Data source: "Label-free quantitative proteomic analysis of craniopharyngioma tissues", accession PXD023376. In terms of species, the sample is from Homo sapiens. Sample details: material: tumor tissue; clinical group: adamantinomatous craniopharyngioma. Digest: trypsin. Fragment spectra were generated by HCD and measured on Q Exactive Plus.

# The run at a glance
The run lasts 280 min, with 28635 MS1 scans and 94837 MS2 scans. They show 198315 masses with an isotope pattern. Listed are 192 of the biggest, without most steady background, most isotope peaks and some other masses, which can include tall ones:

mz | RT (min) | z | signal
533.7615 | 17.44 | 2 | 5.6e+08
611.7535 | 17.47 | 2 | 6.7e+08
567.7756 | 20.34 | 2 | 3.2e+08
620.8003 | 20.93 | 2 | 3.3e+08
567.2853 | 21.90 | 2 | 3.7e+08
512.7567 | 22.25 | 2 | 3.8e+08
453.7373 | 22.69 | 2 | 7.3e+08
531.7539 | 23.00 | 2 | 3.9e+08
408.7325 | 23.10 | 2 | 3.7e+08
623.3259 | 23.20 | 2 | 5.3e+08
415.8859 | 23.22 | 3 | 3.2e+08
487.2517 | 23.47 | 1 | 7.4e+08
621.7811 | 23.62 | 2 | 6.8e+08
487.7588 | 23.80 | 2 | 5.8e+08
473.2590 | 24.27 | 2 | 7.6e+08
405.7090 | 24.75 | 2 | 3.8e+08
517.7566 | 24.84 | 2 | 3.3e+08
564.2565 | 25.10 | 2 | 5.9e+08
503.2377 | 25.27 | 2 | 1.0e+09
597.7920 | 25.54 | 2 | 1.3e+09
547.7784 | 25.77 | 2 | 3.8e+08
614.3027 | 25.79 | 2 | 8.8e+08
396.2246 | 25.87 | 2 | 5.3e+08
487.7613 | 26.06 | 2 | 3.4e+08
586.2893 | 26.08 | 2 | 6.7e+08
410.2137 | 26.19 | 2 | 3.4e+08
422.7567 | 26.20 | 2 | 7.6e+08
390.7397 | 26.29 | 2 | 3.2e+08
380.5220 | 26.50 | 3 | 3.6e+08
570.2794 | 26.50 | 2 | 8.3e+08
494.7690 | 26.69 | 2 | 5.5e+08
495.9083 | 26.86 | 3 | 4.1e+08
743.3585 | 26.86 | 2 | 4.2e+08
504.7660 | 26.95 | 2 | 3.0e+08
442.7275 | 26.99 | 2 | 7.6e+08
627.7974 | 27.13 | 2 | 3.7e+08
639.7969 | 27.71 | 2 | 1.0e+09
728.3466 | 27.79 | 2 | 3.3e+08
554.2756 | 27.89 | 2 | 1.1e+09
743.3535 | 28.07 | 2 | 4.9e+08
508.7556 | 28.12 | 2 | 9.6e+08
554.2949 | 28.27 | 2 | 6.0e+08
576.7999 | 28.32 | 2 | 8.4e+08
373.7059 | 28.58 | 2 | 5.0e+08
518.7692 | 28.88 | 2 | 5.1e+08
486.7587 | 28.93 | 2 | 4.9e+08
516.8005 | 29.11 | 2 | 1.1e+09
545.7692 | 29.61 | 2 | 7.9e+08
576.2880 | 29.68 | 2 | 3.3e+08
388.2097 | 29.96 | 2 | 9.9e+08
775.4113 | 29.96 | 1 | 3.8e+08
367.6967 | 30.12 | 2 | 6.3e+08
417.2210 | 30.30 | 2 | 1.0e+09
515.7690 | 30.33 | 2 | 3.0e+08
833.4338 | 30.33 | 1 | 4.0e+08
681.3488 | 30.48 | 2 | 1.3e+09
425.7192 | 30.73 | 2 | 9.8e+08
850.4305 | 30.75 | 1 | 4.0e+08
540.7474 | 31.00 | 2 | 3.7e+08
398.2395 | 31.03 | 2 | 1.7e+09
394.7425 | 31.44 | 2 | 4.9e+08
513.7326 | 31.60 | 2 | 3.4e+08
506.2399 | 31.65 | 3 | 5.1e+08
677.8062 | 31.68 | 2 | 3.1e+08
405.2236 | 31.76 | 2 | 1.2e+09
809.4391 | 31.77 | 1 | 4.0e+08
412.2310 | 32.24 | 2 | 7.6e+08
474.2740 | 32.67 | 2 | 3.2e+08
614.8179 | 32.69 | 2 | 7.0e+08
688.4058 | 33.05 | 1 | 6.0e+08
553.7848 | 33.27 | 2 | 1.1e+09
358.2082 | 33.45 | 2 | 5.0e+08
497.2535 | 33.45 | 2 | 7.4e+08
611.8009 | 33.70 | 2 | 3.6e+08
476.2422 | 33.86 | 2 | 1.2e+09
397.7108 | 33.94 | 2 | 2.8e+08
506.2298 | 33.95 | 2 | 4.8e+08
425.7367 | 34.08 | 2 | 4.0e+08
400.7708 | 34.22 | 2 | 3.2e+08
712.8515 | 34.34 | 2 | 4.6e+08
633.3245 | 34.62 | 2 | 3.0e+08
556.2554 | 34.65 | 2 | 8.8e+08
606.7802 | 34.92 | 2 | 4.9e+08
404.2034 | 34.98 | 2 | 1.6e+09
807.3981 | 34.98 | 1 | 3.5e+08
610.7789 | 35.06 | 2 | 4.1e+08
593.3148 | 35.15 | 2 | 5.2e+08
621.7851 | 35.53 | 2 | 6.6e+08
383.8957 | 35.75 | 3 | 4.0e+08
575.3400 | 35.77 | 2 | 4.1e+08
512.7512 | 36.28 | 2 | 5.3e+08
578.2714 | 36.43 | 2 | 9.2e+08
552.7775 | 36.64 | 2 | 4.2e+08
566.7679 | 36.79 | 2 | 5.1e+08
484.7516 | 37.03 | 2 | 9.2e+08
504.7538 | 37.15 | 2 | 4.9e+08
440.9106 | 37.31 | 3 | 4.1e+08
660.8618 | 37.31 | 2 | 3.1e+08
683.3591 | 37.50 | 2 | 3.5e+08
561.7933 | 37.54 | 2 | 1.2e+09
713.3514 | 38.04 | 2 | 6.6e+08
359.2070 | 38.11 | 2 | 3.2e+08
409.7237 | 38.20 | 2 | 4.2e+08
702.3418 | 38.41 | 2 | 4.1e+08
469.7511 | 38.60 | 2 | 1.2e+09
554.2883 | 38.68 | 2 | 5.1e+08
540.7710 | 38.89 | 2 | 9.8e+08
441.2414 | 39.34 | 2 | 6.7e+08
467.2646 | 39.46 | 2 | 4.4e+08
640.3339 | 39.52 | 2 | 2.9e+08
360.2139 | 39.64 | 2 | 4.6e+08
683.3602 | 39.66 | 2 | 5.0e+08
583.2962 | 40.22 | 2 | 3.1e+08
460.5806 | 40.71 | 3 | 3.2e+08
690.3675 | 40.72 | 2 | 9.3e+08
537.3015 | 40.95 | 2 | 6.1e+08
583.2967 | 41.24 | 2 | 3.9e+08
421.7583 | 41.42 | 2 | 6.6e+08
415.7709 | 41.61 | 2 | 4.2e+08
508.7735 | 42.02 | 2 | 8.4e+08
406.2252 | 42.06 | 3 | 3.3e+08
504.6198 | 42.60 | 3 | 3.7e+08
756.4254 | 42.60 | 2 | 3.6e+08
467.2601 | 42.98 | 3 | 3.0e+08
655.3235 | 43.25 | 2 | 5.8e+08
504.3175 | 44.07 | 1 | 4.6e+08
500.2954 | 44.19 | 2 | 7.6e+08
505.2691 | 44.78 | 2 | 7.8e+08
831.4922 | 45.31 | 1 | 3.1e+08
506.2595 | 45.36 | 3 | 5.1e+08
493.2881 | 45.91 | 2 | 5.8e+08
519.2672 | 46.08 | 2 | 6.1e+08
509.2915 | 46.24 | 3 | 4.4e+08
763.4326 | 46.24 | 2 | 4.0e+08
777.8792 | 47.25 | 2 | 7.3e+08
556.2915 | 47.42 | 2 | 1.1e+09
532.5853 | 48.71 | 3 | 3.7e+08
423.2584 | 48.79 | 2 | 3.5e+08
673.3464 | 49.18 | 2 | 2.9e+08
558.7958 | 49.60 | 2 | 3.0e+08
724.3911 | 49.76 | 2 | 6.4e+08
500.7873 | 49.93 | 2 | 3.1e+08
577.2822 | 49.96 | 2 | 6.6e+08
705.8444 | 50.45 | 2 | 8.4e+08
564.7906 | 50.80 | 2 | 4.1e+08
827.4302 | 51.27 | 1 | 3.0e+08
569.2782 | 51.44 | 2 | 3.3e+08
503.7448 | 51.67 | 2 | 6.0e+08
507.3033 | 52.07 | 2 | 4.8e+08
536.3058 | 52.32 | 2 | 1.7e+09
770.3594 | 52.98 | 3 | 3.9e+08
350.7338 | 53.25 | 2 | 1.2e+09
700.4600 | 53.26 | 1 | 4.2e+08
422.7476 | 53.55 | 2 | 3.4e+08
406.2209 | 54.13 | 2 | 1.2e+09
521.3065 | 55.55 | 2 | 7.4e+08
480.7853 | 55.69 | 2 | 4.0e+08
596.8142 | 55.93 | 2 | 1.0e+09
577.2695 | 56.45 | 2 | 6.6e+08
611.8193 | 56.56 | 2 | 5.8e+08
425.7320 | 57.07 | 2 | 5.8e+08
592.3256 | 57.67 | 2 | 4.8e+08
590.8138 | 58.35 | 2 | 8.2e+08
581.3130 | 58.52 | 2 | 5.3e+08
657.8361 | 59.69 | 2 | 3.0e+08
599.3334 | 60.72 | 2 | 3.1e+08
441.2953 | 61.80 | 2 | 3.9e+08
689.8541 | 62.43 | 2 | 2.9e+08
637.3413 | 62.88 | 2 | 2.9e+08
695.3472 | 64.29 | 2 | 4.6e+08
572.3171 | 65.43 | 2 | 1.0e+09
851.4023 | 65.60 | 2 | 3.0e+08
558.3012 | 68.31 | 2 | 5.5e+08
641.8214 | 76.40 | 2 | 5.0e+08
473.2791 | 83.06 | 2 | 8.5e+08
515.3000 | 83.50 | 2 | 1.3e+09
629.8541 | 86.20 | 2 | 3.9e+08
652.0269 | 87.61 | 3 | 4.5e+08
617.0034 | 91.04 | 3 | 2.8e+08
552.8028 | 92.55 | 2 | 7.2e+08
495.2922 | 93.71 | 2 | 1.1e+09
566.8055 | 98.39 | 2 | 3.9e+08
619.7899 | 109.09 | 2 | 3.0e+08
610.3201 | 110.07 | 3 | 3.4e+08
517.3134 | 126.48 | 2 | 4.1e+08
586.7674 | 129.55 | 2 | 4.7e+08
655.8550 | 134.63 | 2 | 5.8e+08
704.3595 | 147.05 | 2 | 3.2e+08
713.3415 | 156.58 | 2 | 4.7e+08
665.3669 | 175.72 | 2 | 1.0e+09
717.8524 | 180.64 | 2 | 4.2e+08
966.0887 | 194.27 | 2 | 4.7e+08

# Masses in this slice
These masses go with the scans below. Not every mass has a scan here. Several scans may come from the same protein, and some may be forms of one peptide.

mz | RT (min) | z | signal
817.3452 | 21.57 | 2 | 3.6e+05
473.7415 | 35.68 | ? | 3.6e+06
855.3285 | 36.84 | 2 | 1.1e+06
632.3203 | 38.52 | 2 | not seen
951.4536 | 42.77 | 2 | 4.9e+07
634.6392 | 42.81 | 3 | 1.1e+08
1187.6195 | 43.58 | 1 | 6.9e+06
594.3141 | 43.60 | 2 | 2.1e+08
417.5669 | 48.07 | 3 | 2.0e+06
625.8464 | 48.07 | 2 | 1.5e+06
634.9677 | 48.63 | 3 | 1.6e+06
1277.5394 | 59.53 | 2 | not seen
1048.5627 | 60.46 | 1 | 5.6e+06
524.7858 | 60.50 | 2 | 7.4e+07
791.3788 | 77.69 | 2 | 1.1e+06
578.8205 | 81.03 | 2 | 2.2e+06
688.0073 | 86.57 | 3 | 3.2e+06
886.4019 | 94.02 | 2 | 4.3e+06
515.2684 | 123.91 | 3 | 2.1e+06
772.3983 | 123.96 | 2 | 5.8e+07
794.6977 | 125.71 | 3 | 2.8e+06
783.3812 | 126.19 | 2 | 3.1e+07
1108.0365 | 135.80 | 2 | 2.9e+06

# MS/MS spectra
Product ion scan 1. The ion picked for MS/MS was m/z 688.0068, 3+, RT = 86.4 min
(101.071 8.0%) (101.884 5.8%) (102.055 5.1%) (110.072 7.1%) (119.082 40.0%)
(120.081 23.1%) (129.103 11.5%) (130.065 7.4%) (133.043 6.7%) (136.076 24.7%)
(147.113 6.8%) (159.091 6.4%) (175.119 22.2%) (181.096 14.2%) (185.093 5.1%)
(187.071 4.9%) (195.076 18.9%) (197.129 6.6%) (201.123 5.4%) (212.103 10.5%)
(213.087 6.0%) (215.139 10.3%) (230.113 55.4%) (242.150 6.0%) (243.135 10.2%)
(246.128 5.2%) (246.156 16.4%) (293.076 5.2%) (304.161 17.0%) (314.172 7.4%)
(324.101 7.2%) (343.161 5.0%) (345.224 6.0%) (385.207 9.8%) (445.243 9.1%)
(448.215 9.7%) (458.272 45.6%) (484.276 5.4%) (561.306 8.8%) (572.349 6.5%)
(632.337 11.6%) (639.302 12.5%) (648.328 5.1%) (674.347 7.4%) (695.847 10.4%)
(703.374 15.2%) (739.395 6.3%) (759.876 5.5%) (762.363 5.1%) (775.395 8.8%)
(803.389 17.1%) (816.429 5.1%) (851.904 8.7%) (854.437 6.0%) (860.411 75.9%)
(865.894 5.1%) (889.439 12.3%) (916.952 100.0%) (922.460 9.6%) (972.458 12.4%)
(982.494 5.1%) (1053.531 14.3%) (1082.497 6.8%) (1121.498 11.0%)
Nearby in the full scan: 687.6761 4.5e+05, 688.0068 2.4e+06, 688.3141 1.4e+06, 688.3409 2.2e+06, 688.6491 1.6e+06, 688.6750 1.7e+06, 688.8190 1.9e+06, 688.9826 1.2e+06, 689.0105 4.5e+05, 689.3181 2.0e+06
Top hit: TQINSQLRPMMSELEER
Match probability: 99%
Ion assignments: {"175.12": "y1", "304.16": "y2", "762.36": "y6", "1121.50": "y9", "639.30": "y10^2", "695.85": "y11^2", "759.88": "y12^2", "803.39": "y13^2", "860.41": "y14^2", "916.95": "y15^2", "230.11": "b2", "851.90": "y14-17^2", "212.10": "b2-18", "213.09": "b2-17", "215.14": "internal-EL-28", "242.15": "internal-QI", "243.14": "internal-EL", "101.07": "immonium Q", "102.06": "immonium E"}
Likely co-fragmented peptide: NPDADKGPWC[Carbamidomethyl]FTTDPSVR/3 at m/z 688.31, with y4 458.27, y6 674.35, y7 775.40, y8 922.46, y9 1082.50

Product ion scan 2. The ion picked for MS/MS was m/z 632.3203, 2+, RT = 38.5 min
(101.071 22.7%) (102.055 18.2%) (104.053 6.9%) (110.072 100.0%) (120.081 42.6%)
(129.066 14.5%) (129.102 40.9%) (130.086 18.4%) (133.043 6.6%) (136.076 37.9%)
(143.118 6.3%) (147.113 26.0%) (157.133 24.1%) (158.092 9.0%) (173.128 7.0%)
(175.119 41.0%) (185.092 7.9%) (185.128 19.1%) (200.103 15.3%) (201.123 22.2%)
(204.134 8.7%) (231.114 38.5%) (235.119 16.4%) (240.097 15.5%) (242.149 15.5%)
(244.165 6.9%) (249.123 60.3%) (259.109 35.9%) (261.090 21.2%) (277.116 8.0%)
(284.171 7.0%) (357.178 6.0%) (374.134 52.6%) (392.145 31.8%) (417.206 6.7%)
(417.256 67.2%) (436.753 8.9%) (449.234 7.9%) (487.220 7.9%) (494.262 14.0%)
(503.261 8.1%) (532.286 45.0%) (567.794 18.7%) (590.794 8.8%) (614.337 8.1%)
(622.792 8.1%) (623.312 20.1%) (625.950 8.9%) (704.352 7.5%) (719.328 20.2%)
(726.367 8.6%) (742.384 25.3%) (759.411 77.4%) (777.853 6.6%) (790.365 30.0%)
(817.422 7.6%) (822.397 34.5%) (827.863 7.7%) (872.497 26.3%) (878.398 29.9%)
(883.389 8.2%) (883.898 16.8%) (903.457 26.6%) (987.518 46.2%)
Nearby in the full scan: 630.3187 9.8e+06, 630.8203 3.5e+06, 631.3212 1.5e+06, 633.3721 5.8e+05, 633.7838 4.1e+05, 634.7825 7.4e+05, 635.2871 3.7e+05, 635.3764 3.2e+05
Top hit: EFDLQVDNRK
Match probability: 99%
Ion assignments: {"147.11": "y1", "417.26": "y3", "532.29": "y4", "759.41": "y6", "872.50": "y7", "436.75": "y7^2", "987.52": "y8", "494.26": "y8^2", "567.79": "y9^2", "277.12": "b2", "392.15": "b3", "129.10": "y1-18", "130.09": "y1-17", "614.34": "y5-17", "742.38": "y6-17", "259.11": "b2-18", "374.13": "b3-18", "487.22": "b4-18", "102.06": "a1", "249.12": "a2", "623.31": "precursor-18^2", "242.15": "internal-LQ", "357.18": "internal-DLQ", "101.07": "immonium Q", "120.08": "immonium F"}

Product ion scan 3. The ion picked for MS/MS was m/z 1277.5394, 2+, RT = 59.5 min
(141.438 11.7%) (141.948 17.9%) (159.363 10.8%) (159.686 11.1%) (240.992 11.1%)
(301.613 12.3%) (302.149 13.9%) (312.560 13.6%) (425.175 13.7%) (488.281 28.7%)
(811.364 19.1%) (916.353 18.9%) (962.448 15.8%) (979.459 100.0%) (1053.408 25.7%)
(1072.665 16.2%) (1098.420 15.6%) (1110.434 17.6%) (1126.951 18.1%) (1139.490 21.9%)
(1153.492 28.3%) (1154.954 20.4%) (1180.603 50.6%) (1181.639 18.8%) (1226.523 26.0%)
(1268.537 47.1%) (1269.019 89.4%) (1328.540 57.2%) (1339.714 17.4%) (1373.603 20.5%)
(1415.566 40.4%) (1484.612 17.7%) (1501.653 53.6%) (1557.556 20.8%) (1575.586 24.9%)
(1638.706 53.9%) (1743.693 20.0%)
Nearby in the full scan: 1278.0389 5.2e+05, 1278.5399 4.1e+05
Top hit: PGFGGPNC[Carbamidomethyl]EHGAFSC[Carbamidomethyl]PAC[Carbamidomethyl]YNQVK
Match probability: 99%
Ion assignments: {"488.28": "y4", "811.36": "y6", "979.46": "y8", "1139.49": "y9", "1226.52": "y10", "1373.60": "y11", "1501.65": "y13", "1638.71": "y14", "1126.95": "y20^2", "302.15": "b3", "916.35": "b9", "1053.41": "b10", "1110.43": "b11", "1328.54": "b13", "1415.57": "b14", "1575.59": "b15", "1743.69": "b17", "1154.95": "b21^2", "962.45": "y8-17", "1484.61": "y13-17", "1268.54": "precursor-18^2", "1269.02": "precursor-17^2"}

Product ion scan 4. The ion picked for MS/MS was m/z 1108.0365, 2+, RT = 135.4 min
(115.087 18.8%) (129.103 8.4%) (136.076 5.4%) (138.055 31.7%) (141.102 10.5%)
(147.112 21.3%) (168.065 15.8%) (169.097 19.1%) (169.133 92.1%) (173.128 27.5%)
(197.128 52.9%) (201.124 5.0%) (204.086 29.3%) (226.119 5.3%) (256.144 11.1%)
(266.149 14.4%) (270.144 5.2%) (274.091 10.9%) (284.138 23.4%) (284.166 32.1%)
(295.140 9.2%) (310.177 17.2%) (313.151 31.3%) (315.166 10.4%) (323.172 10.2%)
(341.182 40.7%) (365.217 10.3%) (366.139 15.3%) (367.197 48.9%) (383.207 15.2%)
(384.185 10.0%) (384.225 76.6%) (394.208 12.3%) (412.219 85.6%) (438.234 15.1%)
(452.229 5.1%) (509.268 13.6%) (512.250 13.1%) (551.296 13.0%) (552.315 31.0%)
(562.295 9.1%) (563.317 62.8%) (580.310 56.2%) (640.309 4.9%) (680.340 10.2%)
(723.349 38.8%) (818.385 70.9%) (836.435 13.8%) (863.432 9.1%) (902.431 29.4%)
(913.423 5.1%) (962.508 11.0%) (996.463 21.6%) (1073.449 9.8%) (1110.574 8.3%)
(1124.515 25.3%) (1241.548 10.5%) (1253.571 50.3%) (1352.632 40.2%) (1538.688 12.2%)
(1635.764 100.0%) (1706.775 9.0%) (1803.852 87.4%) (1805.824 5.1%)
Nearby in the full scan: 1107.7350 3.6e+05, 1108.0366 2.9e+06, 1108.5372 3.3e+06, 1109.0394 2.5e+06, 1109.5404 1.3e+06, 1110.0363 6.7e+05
Top hit: PVSGAPAPWVEQC[Carbamidomethyl]IC[Carbamidomethyl]PVGYK
Match probability: 99%
Ion assignments: {"147.11": "y1", "310.18": "y2", "367.20": "y3", "563.32": "y5", "723.35": "y6", "836.44": "y7", "996.46": "y8", "1124.52": "y9", "1253.57": "y10", "1352.63": "y11", "1635.76": "y13", "818.39": "y13^2", "1803.85": "y15", "902.43": "y15^2", "197.13": "b2", "341.18": "b4", "412.22": "b5", "509.27": "b6", "580.31": "b7", "863.43": "b9", "962.51": "b10", "129.10": "y1-18", "266.15": "b3-18", "323.17": "b4-18", "394.21": "b5-18", "562.30": "b7-18", "169.13": "a2", "384.23": "a5", "552.32": "a7", "141.10": "internal-AP-28", "169.10": "internal-AP", "226.12": "internal-GAP", "256.14": "internal-PW-28", "284.14": "internal-PW", "313.15": "internal-SGAP", "315.17": "internal-VSGA", "383.21": "internal-PWV", "452.23": "internal-PAPW", "512.25": "internal-PWVE", "551.30": "internal-PAPWV", "640.31": "internal-PWVEQ", "680.34": "internal-PAPWVE", "136.08": "immonium Y"}

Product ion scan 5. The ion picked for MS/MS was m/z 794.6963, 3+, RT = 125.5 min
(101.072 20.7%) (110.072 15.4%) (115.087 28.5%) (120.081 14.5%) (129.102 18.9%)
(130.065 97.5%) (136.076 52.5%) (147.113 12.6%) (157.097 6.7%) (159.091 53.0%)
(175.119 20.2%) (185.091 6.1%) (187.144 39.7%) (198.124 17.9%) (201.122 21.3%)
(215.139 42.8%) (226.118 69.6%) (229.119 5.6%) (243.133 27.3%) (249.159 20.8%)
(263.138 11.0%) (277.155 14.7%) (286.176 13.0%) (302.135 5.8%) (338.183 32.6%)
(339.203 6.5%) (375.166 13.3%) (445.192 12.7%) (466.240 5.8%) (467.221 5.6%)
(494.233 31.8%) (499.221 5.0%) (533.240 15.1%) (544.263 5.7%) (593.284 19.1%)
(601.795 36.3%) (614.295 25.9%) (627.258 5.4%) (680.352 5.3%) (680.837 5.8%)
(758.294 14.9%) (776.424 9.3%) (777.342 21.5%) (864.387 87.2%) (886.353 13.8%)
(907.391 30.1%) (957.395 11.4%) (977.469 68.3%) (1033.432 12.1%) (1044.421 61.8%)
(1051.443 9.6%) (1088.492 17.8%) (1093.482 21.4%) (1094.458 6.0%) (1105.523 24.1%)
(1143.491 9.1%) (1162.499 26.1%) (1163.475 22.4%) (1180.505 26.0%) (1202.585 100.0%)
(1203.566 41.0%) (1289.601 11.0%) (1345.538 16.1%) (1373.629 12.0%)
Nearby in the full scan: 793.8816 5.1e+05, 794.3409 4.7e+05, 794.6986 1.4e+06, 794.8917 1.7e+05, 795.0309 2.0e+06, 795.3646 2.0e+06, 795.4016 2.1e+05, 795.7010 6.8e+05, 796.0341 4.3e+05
Top hit: LNEHPSNN[Deamidated]WSPQLSYFEYR
Match probability: 50%
Also possible: LNEHPSN[Deamidated]NWSPQLSYFEYR (35%); LN[Deamidated]EHPSNNWSPQLSYFEYR (15%)
Same sequence; the site is what is uncertain.
Ion assignments under the best match: {"175.12": "y1", "338.18": "y2", "467.22": "y3", "614.30": "y4", "777.34": "y5", "864.39": "y6", "977.47": "y7", "1105.52": "y8", "1202.59": "y9", "601.80": "y9^2", "1289.60": "y10", "494.23": "b4", "907.39": "b8", "1093.48": "b9", "1180.51": "b10", "1088.49": "y8-17", "544.26": "y8-18^2", "593.28": "y9-17^2", "445.19": "b8-18^2", "1162.50": "b10-18", "1163.48": "b10-17", "466.24": "a4", "157.10": "internal-PS-28", "185.09": "internal-PS", "198.12": "internal-PQ-28", "201.12": "internal-LS", "226.12": "internal-PQ", "339.20": "internal-PQL", "101.07": "immonium Q", "110.07": "immonium H", "120.08": "immonium F", "136.08": "immonium Y", "159.09": "immonium W"}

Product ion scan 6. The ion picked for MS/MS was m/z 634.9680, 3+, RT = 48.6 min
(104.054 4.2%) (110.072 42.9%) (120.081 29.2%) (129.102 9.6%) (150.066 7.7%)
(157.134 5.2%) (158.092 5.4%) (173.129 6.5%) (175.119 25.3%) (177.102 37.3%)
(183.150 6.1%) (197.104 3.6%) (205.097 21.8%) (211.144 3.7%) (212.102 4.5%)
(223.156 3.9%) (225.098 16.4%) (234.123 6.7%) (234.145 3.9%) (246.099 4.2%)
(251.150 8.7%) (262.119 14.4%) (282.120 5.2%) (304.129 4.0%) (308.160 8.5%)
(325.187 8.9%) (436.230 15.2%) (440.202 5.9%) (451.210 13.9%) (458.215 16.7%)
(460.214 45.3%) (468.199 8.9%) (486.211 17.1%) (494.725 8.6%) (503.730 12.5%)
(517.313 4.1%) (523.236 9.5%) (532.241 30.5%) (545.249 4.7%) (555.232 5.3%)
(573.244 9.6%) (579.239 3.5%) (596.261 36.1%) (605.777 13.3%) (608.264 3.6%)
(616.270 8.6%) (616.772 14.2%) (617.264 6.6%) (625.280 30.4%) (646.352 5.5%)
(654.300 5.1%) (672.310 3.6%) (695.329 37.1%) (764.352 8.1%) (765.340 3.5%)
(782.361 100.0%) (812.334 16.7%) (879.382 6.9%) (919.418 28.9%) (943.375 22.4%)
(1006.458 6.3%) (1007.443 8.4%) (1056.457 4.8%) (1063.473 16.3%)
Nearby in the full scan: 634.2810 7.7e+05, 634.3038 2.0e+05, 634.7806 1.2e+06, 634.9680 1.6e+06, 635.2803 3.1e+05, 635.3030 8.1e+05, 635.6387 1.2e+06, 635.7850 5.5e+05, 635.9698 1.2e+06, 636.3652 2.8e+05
Top hit: no confident match

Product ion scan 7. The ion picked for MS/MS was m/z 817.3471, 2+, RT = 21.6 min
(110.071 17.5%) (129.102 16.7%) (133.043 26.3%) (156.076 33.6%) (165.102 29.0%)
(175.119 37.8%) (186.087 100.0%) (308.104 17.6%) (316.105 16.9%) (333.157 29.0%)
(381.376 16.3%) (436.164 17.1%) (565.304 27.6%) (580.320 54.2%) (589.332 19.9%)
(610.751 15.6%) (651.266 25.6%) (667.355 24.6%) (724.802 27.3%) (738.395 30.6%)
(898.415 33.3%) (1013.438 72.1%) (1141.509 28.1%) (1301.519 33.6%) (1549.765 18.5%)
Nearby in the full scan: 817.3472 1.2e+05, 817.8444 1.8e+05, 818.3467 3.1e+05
Top hit: GQFC[Carbamidomethyl]QDC[Carbamidomethyl]ASGYK[Carbamidomethyl]R
Match probability: 70%
Ion assignments: {"175.12": "y1", "580.32": "y4", "667.36": "y5", "738.40": "y6", "898.42": "y7", "1013.44": "y8", "1141.51": "y9", "1301.52": "y10", "651.27": "y10^2", "724.80": "y11^2", "186.09": "b2", "333.16": "b3", "308.10": "internal-FC[Carbamidomethyl]", "436.16": "internal-QFC[Carbamidomethyl]", "133.04": "immonium C(cam)"}

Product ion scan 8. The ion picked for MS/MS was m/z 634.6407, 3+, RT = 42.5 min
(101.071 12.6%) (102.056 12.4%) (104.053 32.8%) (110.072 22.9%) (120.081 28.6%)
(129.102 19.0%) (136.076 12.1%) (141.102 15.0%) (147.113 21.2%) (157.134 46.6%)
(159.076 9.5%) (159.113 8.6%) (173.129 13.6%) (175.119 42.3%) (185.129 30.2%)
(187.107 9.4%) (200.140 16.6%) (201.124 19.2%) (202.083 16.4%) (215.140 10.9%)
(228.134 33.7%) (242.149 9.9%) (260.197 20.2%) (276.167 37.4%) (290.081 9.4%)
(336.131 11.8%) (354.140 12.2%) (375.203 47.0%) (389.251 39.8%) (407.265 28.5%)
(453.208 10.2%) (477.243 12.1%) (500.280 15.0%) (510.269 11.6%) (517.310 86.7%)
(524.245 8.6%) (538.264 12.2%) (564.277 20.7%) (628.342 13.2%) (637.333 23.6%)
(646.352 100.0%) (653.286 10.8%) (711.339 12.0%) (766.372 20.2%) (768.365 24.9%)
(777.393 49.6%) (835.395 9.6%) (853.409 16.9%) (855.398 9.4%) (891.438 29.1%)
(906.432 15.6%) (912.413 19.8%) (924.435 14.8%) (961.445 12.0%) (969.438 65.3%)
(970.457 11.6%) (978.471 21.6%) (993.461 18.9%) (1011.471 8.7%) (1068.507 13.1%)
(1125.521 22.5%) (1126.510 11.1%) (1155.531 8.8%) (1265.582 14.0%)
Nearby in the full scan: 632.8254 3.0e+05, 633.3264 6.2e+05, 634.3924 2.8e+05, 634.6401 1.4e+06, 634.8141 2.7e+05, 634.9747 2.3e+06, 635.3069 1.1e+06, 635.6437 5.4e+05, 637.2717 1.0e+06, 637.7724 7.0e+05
Top hit: LAESHVESASNMEQLTR
Match probability: 99%
Ion assignments: {"175.12": "y1", "276.17": "y2", "389.25": "y3", "517.31": "y4", "646.35": "y5", "777.39": "y6", "891.44": "y7", "978.47": "y8", "1265.58": "y11", "185.13": "b2", "538.26": "b5", "637.33": "b6", "766.37": "b7", "853.41": "b8", "924.44": "b9", "1011.47": "b10", "1125.52": "b11", "500.28": "y4-17", "628.34": "y5-18", "961.45": "y8-17", "835.40": "b8-18", "906.43": "b9-18", "993.46": "b10-18", "855.40": "b16-18^2", "157.13": "a2", "510.27": "a5", "159.08": "internal-SA", "202.08": "internal-SN", "215.14": "internal-LT", "242.15": "internal-QL", "336.13": "internal-ESH-18", "354.14": "internal-ESH", "453.21": "internal-ESHV", "101.07": "immonium Q", "102.06": "immonium E", "104.05": "immonium M", "110.07": "immonium H"}

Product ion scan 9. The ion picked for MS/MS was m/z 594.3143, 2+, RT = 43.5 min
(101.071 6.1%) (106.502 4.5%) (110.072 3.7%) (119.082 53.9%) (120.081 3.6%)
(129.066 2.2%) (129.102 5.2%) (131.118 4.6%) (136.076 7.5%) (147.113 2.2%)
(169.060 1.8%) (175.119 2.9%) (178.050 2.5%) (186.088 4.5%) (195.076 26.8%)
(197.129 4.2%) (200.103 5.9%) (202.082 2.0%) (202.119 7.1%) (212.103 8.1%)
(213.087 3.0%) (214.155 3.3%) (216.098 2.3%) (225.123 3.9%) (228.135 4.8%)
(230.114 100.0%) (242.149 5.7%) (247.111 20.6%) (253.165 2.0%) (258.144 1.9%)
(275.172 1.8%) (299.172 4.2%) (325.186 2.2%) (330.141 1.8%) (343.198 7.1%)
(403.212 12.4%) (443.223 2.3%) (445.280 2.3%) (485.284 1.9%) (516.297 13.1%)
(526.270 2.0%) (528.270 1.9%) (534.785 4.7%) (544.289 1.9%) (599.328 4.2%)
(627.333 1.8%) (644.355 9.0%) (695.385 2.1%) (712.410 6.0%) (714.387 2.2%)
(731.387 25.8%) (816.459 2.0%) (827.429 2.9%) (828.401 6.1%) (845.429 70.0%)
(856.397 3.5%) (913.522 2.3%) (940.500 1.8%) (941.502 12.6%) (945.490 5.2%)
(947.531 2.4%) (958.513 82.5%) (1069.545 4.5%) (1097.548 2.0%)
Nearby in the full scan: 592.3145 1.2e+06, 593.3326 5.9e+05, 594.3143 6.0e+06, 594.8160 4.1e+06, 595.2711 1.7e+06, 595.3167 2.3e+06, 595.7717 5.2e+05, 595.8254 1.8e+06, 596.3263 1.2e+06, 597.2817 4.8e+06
Top hit: TQINSQLRPM
Match probability: 99%
Ion assignments: {"247.11": "y2", "403.21": "y3", "516.30": "y4", "644.36": "y5", "731.39": "y6", "845.43": "y7", "958.51": "y8", "230.11": "b2", "343.20": "b3", "627.33": "y5-17", "828.40": "y7-17", "940.50": "y8-18", "1069.55": "y9-17", "534.79": "y9-18^2", "212.10": "b2-18", "213.09": "b2-17", "325.19": "b3-18", "202.12": "a2", "202.08": "internal-NS", "214.16": "internal-QI-28", "216.10": "internal-SQ", "228.14": "internal-IN", "242.15": "internal-QI", "330.14": "internal-NSQ", "443.22": "internal-QINS", "485.28": "internal-SQLR", "101.07": "immonium Q"}

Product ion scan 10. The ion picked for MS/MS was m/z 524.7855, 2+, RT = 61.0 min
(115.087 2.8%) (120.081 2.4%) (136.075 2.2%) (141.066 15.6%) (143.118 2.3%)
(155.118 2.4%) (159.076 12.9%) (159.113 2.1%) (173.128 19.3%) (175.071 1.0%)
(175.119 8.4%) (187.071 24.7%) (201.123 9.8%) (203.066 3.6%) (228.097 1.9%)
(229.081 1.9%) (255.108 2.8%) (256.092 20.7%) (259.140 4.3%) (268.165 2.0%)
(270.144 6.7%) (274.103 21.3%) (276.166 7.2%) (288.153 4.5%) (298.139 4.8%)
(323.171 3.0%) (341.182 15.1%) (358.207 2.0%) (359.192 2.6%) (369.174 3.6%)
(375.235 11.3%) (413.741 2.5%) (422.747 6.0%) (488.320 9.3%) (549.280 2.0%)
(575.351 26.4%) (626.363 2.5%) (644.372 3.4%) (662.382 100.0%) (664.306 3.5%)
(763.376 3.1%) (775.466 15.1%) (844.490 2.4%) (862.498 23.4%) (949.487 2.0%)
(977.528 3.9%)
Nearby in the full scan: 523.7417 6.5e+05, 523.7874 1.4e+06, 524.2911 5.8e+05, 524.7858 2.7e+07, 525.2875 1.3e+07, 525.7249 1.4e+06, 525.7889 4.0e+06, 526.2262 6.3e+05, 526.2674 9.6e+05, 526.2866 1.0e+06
Top hit: ADSLSSLVTR
Match probability: 99%
Ion assignments: {"175.12": "y1", "276.17": "y2", "375.24": "y3", "488.32": "y4", "575.35": "y5", "662.38": "y6", "775.47": "y7", "862.50": "y8", "977.53": "y9", "187.07": "b2", "274.10": "b3", "259.14": "y2-17", "358.21": "y3-17", "644.37": "y6-18", "844.49": "y8-18", "422.75": "y8-18^2", "256.09": "b3-18", "369.17": "b4-18", "159.08": "a2", "173.13": "internal-SL-28", "175.07": "internal-SS", "201.12": "internal-SL", "203.07": "internal-DS", "270.14": "internal-SLS-18", "288.15": "internal-SLS"}

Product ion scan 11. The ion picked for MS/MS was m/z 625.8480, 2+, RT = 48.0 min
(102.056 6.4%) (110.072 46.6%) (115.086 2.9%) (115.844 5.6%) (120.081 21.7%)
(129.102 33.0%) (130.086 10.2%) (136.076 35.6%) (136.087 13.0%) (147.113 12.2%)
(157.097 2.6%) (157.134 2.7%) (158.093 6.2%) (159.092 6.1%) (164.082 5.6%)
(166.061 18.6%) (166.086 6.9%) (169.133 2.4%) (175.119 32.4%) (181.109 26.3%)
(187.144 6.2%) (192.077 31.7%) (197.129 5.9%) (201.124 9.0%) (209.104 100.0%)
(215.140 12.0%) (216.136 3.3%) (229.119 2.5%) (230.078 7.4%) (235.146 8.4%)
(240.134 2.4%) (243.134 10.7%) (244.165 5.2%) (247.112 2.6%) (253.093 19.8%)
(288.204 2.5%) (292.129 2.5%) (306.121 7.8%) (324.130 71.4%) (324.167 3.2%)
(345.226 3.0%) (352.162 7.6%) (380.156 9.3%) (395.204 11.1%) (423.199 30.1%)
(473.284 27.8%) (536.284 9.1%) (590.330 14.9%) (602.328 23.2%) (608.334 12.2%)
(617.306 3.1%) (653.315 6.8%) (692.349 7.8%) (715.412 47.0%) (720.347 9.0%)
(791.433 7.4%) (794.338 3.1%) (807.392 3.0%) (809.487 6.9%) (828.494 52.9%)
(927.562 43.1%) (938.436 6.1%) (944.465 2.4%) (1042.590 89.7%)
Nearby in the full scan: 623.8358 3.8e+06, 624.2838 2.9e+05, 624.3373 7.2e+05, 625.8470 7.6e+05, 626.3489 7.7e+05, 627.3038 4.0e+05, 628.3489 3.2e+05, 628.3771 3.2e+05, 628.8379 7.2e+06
Top hit: AHDVILEGAGLR
Match probability: 99%
Ion assignments: {"175.12": "y1", "288.20": "y2", "345.23": "y3", "473.28": "y5", "602.33": "y6", "715.41": "y7", "828.49": "y8", "927.56": "y9", "1042.59": "y10", "590.33": "y11^2", "209.10": "b2", "324.13": "b3", "423.20": "b4", "536.28": "b5", "158.09": "y1-17", "306.12": "b3-18", "181.11": "a2", "395.20": "a4", "215.14": "internal-LE-28", "243.13": "internal-LE", "253.09": "internal-HD", "352.16": "internal-HDV", "102.06": "immonium E", "110.07": "immonium H"}

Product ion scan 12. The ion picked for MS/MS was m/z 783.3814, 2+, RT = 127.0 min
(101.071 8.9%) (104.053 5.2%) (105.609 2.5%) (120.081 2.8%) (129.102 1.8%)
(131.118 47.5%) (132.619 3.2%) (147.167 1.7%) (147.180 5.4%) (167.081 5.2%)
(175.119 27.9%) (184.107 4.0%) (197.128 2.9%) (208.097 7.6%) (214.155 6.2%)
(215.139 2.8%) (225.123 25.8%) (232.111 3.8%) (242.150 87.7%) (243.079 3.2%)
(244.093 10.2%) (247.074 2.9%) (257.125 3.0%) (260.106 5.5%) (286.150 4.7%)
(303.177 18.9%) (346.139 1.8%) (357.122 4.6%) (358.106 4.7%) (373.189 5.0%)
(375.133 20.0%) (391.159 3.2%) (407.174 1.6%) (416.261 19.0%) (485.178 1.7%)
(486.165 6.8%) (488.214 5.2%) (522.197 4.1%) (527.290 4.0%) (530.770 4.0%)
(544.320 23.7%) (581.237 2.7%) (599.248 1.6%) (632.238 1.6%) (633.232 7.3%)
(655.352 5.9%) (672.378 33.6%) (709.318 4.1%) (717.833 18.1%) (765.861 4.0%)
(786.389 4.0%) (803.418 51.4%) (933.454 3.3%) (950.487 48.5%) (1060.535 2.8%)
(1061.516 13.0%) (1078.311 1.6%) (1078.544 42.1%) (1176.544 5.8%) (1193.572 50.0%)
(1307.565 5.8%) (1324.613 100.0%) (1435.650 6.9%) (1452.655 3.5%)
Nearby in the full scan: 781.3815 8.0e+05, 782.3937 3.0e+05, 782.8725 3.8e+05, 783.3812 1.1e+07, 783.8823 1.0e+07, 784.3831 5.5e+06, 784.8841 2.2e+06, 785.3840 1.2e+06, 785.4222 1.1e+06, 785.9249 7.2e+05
Top hit: IQMDQFMQQLQR
Match probability: 99%
Ion assignments: {"175.12": "y1", "303.18": "y2", "416.26": "y3", "544.32": "y4", "672.38": "y5", "803.42": "y6", "950.49": "y7", "1078.54": "y8", "1193.57": "y9", "1324.61": "y10", "242.15": "b2", "373.19": "b3", "488.21": "b4", "286.15": "y2-17", "527.29": "y4-17", "655.35": "y5-17", "786.39": "y6-17", "933.45": "y7-17", "1061.52": "y8-17", "1176.54": "y9-17", "1435.65": "y11-17", "717.83": "y11-18^2", "225.12": "b2-17", "599.25": "b5-17", "214.16": "a2", "232.11": "internal-QM-28", "244.09": "internal-DQ", "247.07": "internal-MD", "257.13": "internal-QQ", "260.11": "internal-QM", "375.13": "internal-QMD", "391.16": "internal-DQF", "407.17": "internal-QFM", "101.07": "immonium Q", "104.05": "immonium M", "120.08": "immonium F"}

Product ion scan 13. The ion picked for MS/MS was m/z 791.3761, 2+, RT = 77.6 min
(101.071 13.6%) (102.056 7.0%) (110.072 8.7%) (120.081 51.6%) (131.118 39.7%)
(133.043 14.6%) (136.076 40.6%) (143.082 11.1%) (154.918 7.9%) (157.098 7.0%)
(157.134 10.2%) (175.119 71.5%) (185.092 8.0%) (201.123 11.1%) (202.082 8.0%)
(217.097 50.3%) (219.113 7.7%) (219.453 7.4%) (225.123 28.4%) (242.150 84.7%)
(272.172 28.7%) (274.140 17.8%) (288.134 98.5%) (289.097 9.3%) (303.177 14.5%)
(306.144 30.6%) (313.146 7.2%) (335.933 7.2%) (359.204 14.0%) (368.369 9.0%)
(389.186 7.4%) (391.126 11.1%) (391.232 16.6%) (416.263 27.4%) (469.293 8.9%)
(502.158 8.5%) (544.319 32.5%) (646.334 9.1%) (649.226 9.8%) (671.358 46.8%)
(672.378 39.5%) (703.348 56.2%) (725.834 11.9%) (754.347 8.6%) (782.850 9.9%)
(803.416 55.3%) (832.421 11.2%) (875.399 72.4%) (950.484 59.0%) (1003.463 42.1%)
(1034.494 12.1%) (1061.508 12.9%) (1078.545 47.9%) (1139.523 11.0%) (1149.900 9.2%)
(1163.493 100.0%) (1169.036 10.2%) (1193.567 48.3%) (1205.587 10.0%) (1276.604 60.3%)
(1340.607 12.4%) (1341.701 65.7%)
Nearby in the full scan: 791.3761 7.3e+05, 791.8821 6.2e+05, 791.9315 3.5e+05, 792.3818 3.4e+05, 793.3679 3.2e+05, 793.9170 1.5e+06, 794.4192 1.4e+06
Against scan 12, the neutral mass is about 15.99 Da heavier. Recurring here: scan 12's y2, y3, y4, y5, y6, y7, y8 and y9. Shifted by that mass: scan 12's b3 to 389.19, y10 to 1340.61.
Top hit: IQM[Oxidation]DQFMQQLQR
Match probability: 99%
Ion assignments: {"175.12": "y1", "303.18": "y2", "416.26": "y3", "544.32": "y4", "672.38": "y5", "803.42": "y6", "950.48": "y7", "1078.55": "y8", "1193.57": "y9", "1340.61": "y10", "242.15": "b2", "389.19": "b3", "1061.51": "y8-17", "1276.60": "y10-64", "725.83": "y11-18^2", "225.12": "b2-17", "391.13": "internal-QM[Oxidation]D", "101.07": "immonium Q", "120.08": "immonium F"}
Likely co-fragmented peptide: FSAIC[Carbamidomethyl]QGDGTWSPR/2 at m/z 791.36, with y2 272.17, b3 306.14, y3 359.20, y5 646.33, y6 703.35, y8 875.40, y9 1003.46, y10 1163.49

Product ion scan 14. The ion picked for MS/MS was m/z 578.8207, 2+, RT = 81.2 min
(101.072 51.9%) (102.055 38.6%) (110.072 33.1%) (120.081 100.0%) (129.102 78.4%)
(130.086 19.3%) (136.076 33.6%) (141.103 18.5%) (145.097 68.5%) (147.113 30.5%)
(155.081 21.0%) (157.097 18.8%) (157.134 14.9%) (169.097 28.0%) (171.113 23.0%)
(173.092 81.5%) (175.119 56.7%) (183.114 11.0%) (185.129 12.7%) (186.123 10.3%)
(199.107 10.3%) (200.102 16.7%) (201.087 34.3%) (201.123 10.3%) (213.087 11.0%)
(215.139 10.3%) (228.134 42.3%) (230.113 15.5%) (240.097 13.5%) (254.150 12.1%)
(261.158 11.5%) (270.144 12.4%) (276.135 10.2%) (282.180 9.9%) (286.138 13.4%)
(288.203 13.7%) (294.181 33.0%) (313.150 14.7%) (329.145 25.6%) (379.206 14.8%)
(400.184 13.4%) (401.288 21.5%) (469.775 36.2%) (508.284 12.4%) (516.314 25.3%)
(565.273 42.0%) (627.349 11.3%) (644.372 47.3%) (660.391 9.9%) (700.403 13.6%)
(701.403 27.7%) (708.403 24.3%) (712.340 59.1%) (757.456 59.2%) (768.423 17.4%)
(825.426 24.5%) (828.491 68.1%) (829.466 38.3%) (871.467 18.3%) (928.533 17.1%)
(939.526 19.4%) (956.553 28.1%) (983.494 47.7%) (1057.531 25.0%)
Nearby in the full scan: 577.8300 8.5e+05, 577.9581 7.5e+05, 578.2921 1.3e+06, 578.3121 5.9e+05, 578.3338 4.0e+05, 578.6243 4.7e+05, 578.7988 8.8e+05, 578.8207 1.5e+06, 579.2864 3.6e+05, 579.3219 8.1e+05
Top hit: AEQALQDILR
Match probability: 99%
Ion assignments: {"175.12": "y1", "288.20": "y2", "401.29": "y3", "516.31": "y4", "644.37": "y5", "757.46": "y6", "828.49": "y7", "956.55": "y8", "201.09": "b2", "329.15": "b3", "400.18": "b4", "627.35": "y5-17", "939.53": "y8-17", "469.78": "y8-18^2", "173.09": "a2", "101.07": "immonium Q", "102.06": "immonium E"}

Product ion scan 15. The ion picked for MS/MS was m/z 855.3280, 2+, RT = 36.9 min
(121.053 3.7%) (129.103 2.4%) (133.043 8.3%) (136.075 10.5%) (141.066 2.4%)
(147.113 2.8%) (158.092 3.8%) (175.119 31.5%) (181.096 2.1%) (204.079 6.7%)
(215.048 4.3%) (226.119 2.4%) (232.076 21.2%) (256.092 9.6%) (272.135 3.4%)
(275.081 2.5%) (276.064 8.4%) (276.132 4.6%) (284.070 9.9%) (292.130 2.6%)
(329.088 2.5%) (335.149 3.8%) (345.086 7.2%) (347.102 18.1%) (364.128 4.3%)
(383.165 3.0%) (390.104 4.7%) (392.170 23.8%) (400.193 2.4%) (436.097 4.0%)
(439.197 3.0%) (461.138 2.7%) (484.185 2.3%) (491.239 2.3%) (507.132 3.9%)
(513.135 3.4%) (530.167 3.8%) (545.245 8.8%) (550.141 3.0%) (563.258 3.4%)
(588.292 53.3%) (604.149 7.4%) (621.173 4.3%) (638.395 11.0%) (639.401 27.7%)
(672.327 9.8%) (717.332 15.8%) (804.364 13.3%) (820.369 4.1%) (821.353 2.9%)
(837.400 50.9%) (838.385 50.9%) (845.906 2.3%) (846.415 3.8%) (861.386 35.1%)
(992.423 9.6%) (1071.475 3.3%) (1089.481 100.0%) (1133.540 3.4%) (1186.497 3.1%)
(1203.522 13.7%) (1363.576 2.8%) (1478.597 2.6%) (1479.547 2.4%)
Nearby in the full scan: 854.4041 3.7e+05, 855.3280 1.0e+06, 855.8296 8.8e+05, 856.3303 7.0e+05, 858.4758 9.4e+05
Top hit: AC[Carbamidomethyl]N[Deamidated]C[Carbamidomethyl]NPMGSEPVGC[Carbamidomethyl]R
Match probability: 99%
Ion assignments: {"175.12": "y1", "335.15": "y2", "392.17": "y3", "491.24": "y4", "588.29": "y5", "717.33": "y6", "804.36": "y7", "861.39": "y8", "992.42": "y9", "1089.48": "y10", "545.25": "y10^2", "1203.52": "y11", "1478.60": "y13", "232.08": "b2", "347.10": "b3", "507.13": "b4", "621.17": "b5", "158.09": "y1-17", "1071.48": "y10-18", "1186.50": "y11-17", "329.09": "b3-18", "604.15": "b5-17", "204.08": "a2", "275.08": "internal-C[Carbamidomethyl]N", "276.06": "internal-C[Carbamidomethyl]N[Deamidated]", "390.10": "internal-N[Deamidated]C[Carbamidomethyl]N", "436.10": "internal-C[Carbamidomethyl]N[Deamidated]C[Carbamidomethyl]", "550.14": "internal-C[Carbamidomethyl]N[Deamidated]C[Carbamidomethyl]N", "133.04": "immonium C(cam)"}

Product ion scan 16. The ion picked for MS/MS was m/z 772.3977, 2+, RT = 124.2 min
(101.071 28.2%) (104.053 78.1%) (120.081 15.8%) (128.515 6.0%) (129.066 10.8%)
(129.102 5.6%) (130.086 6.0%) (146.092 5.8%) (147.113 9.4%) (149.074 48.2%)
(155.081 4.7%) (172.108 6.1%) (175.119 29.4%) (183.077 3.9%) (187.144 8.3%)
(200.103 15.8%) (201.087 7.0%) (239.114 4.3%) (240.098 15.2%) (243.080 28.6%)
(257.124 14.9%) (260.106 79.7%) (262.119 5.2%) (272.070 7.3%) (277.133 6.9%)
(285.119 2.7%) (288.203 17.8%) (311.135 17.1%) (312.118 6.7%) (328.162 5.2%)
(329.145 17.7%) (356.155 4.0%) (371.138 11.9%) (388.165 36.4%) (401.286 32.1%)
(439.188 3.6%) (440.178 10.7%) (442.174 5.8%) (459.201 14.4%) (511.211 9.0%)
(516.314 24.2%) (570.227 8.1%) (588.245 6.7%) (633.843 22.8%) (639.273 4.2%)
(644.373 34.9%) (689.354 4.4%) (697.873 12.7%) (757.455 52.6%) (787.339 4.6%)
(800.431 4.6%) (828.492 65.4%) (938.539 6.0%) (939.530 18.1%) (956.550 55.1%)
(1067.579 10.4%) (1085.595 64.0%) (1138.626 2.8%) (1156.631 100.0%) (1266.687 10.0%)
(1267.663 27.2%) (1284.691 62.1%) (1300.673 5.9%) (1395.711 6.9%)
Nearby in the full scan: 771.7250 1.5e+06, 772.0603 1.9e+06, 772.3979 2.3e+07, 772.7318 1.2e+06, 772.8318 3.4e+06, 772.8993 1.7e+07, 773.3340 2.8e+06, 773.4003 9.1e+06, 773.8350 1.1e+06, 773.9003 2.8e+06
Relative to scan 14, this peptide measures about 387.15 Da heavier. The peaks in common include scan 14's y1, y2, y3, y4, y5, y6, y7 and y8. Moved by the same mass: that scan's b2 to 588.25 (b5 here), b4 to 787.34 (b7 here).
Top hit: MQQAEQALQDILR
Match probability: 99%
Ion assignments: {"175.12": "y1", "288.20": "y2", "401.29": "y3", "516.31": "y4", "644.37": "y5", "757.46": "y6", "828.49": "y7", "956.55": "y8", "1085.60": "y9", "1156.63": "y10", "1284.69": "y11", "260.11": "b2", "388.17": "b3", "459.20": "b4", "588.25": "b5", "787.34": "b7", "938.54": "y8-18", "939.53": "y8-17", "1067.58": "y9-18", "1138.63": "y10-18", "1266.69": "y11-18", "1267.66": "y11-17", "633.84": "y11-18^2", "1395.71": "y12-17", "697.87": "y12-18^2", "243.08": "b2-17", "371.14": "b3-17", "442.17": "b4-17", "172.11": "internal-QA-28", "183.08": "internal-AE-18", "200.10": "internal-QA", "201.09": "internal-AE", "257.12": "internal-QQ", "311.14": "internal-QAE-18", "328.16": "internal-QQA", "329.15": "internal-QAE", "101.07": "immonium Q", "104.05": "immonium M"}

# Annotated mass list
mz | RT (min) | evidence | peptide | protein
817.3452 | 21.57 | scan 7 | GQFC[Carbamidomethyl]QDC[Carbamidomethyl]ASGYK[Carbamidomethyl]R (uncertain) | LAMC2, if the peptide is right
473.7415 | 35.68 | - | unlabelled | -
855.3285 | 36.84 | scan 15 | AC[Carbamidomethyl]N[Deamidated]C[Carbamidomethyl]NPMGSEPVGC[Carbamidomethyl]R | LAMC2
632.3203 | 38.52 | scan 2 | EFDLQVDNRK | LAMC2
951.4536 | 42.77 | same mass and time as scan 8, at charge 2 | LAESHVESASNMEQLTR | LAMC2
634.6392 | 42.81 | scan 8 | LAESHVESASNMEQLTR | LAMC2
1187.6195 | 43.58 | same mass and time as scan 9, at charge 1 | TQINSQLRPM | LAMC2
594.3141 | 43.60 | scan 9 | TQINSQLRPM | LAMC2
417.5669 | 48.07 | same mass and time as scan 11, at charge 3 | AHDVILEGAGLR | LAMC2
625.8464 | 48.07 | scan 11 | AHDVILEGAGLR | LAMC2
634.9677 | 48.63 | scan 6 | unlabelled | -
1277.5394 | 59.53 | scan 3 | PGFGGPNC[Carbamidomethyl]EHGAFSC[Carbamidomethyl]PAC[Carbamidomethyl]YNQVK | LAMC2
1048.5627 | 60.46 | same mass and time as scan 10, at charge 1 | ADSLSSLVTR | LAMC2
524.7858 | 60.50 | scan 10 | ADSLSSLVTR | LAMC2
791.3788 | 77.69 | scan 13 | IQM[Oxidation]DQFMQQLQR | LAMC2
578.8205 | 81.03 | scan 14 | AEQALQDILR | LAMC2
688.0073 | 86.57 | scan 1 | TQINSQLRPMMSELEER | LAMC2
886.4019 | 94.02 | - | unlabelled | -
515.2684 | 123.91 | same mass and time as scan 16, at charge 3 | MQQAEQALQDILR | LAMC2
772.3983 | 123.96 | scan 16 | MQQAEQALQDILR | LAMC2
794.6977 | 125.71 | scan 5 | LNEHPSNN[Deamidated]WSPQLSYFEYR (site uncertain) | LAMC2
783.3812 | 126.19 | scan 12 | IQMDQFMQQLQR | LAMC2
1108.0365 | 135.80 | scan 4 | PVSGAPAPWVEQC[Carbamidomethyl]IC[Carbamidomethyl]PVGYK | LAMC2

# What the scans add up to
- Scans 1, 2, 3, 4, 5, 8, 9, 10, 11, 12, 13, 14, 15 and 16: 13 peptides of Laminin subunit gamma-2 (LAMC2, Q13753). These scans cover residues 284-295, 319-337, 370-389, 572-586, 595-629, 653-665, 764-780, 878-887, 957-966 and 1132-1148 of its 1193 residues. Scan 7 may belong here too.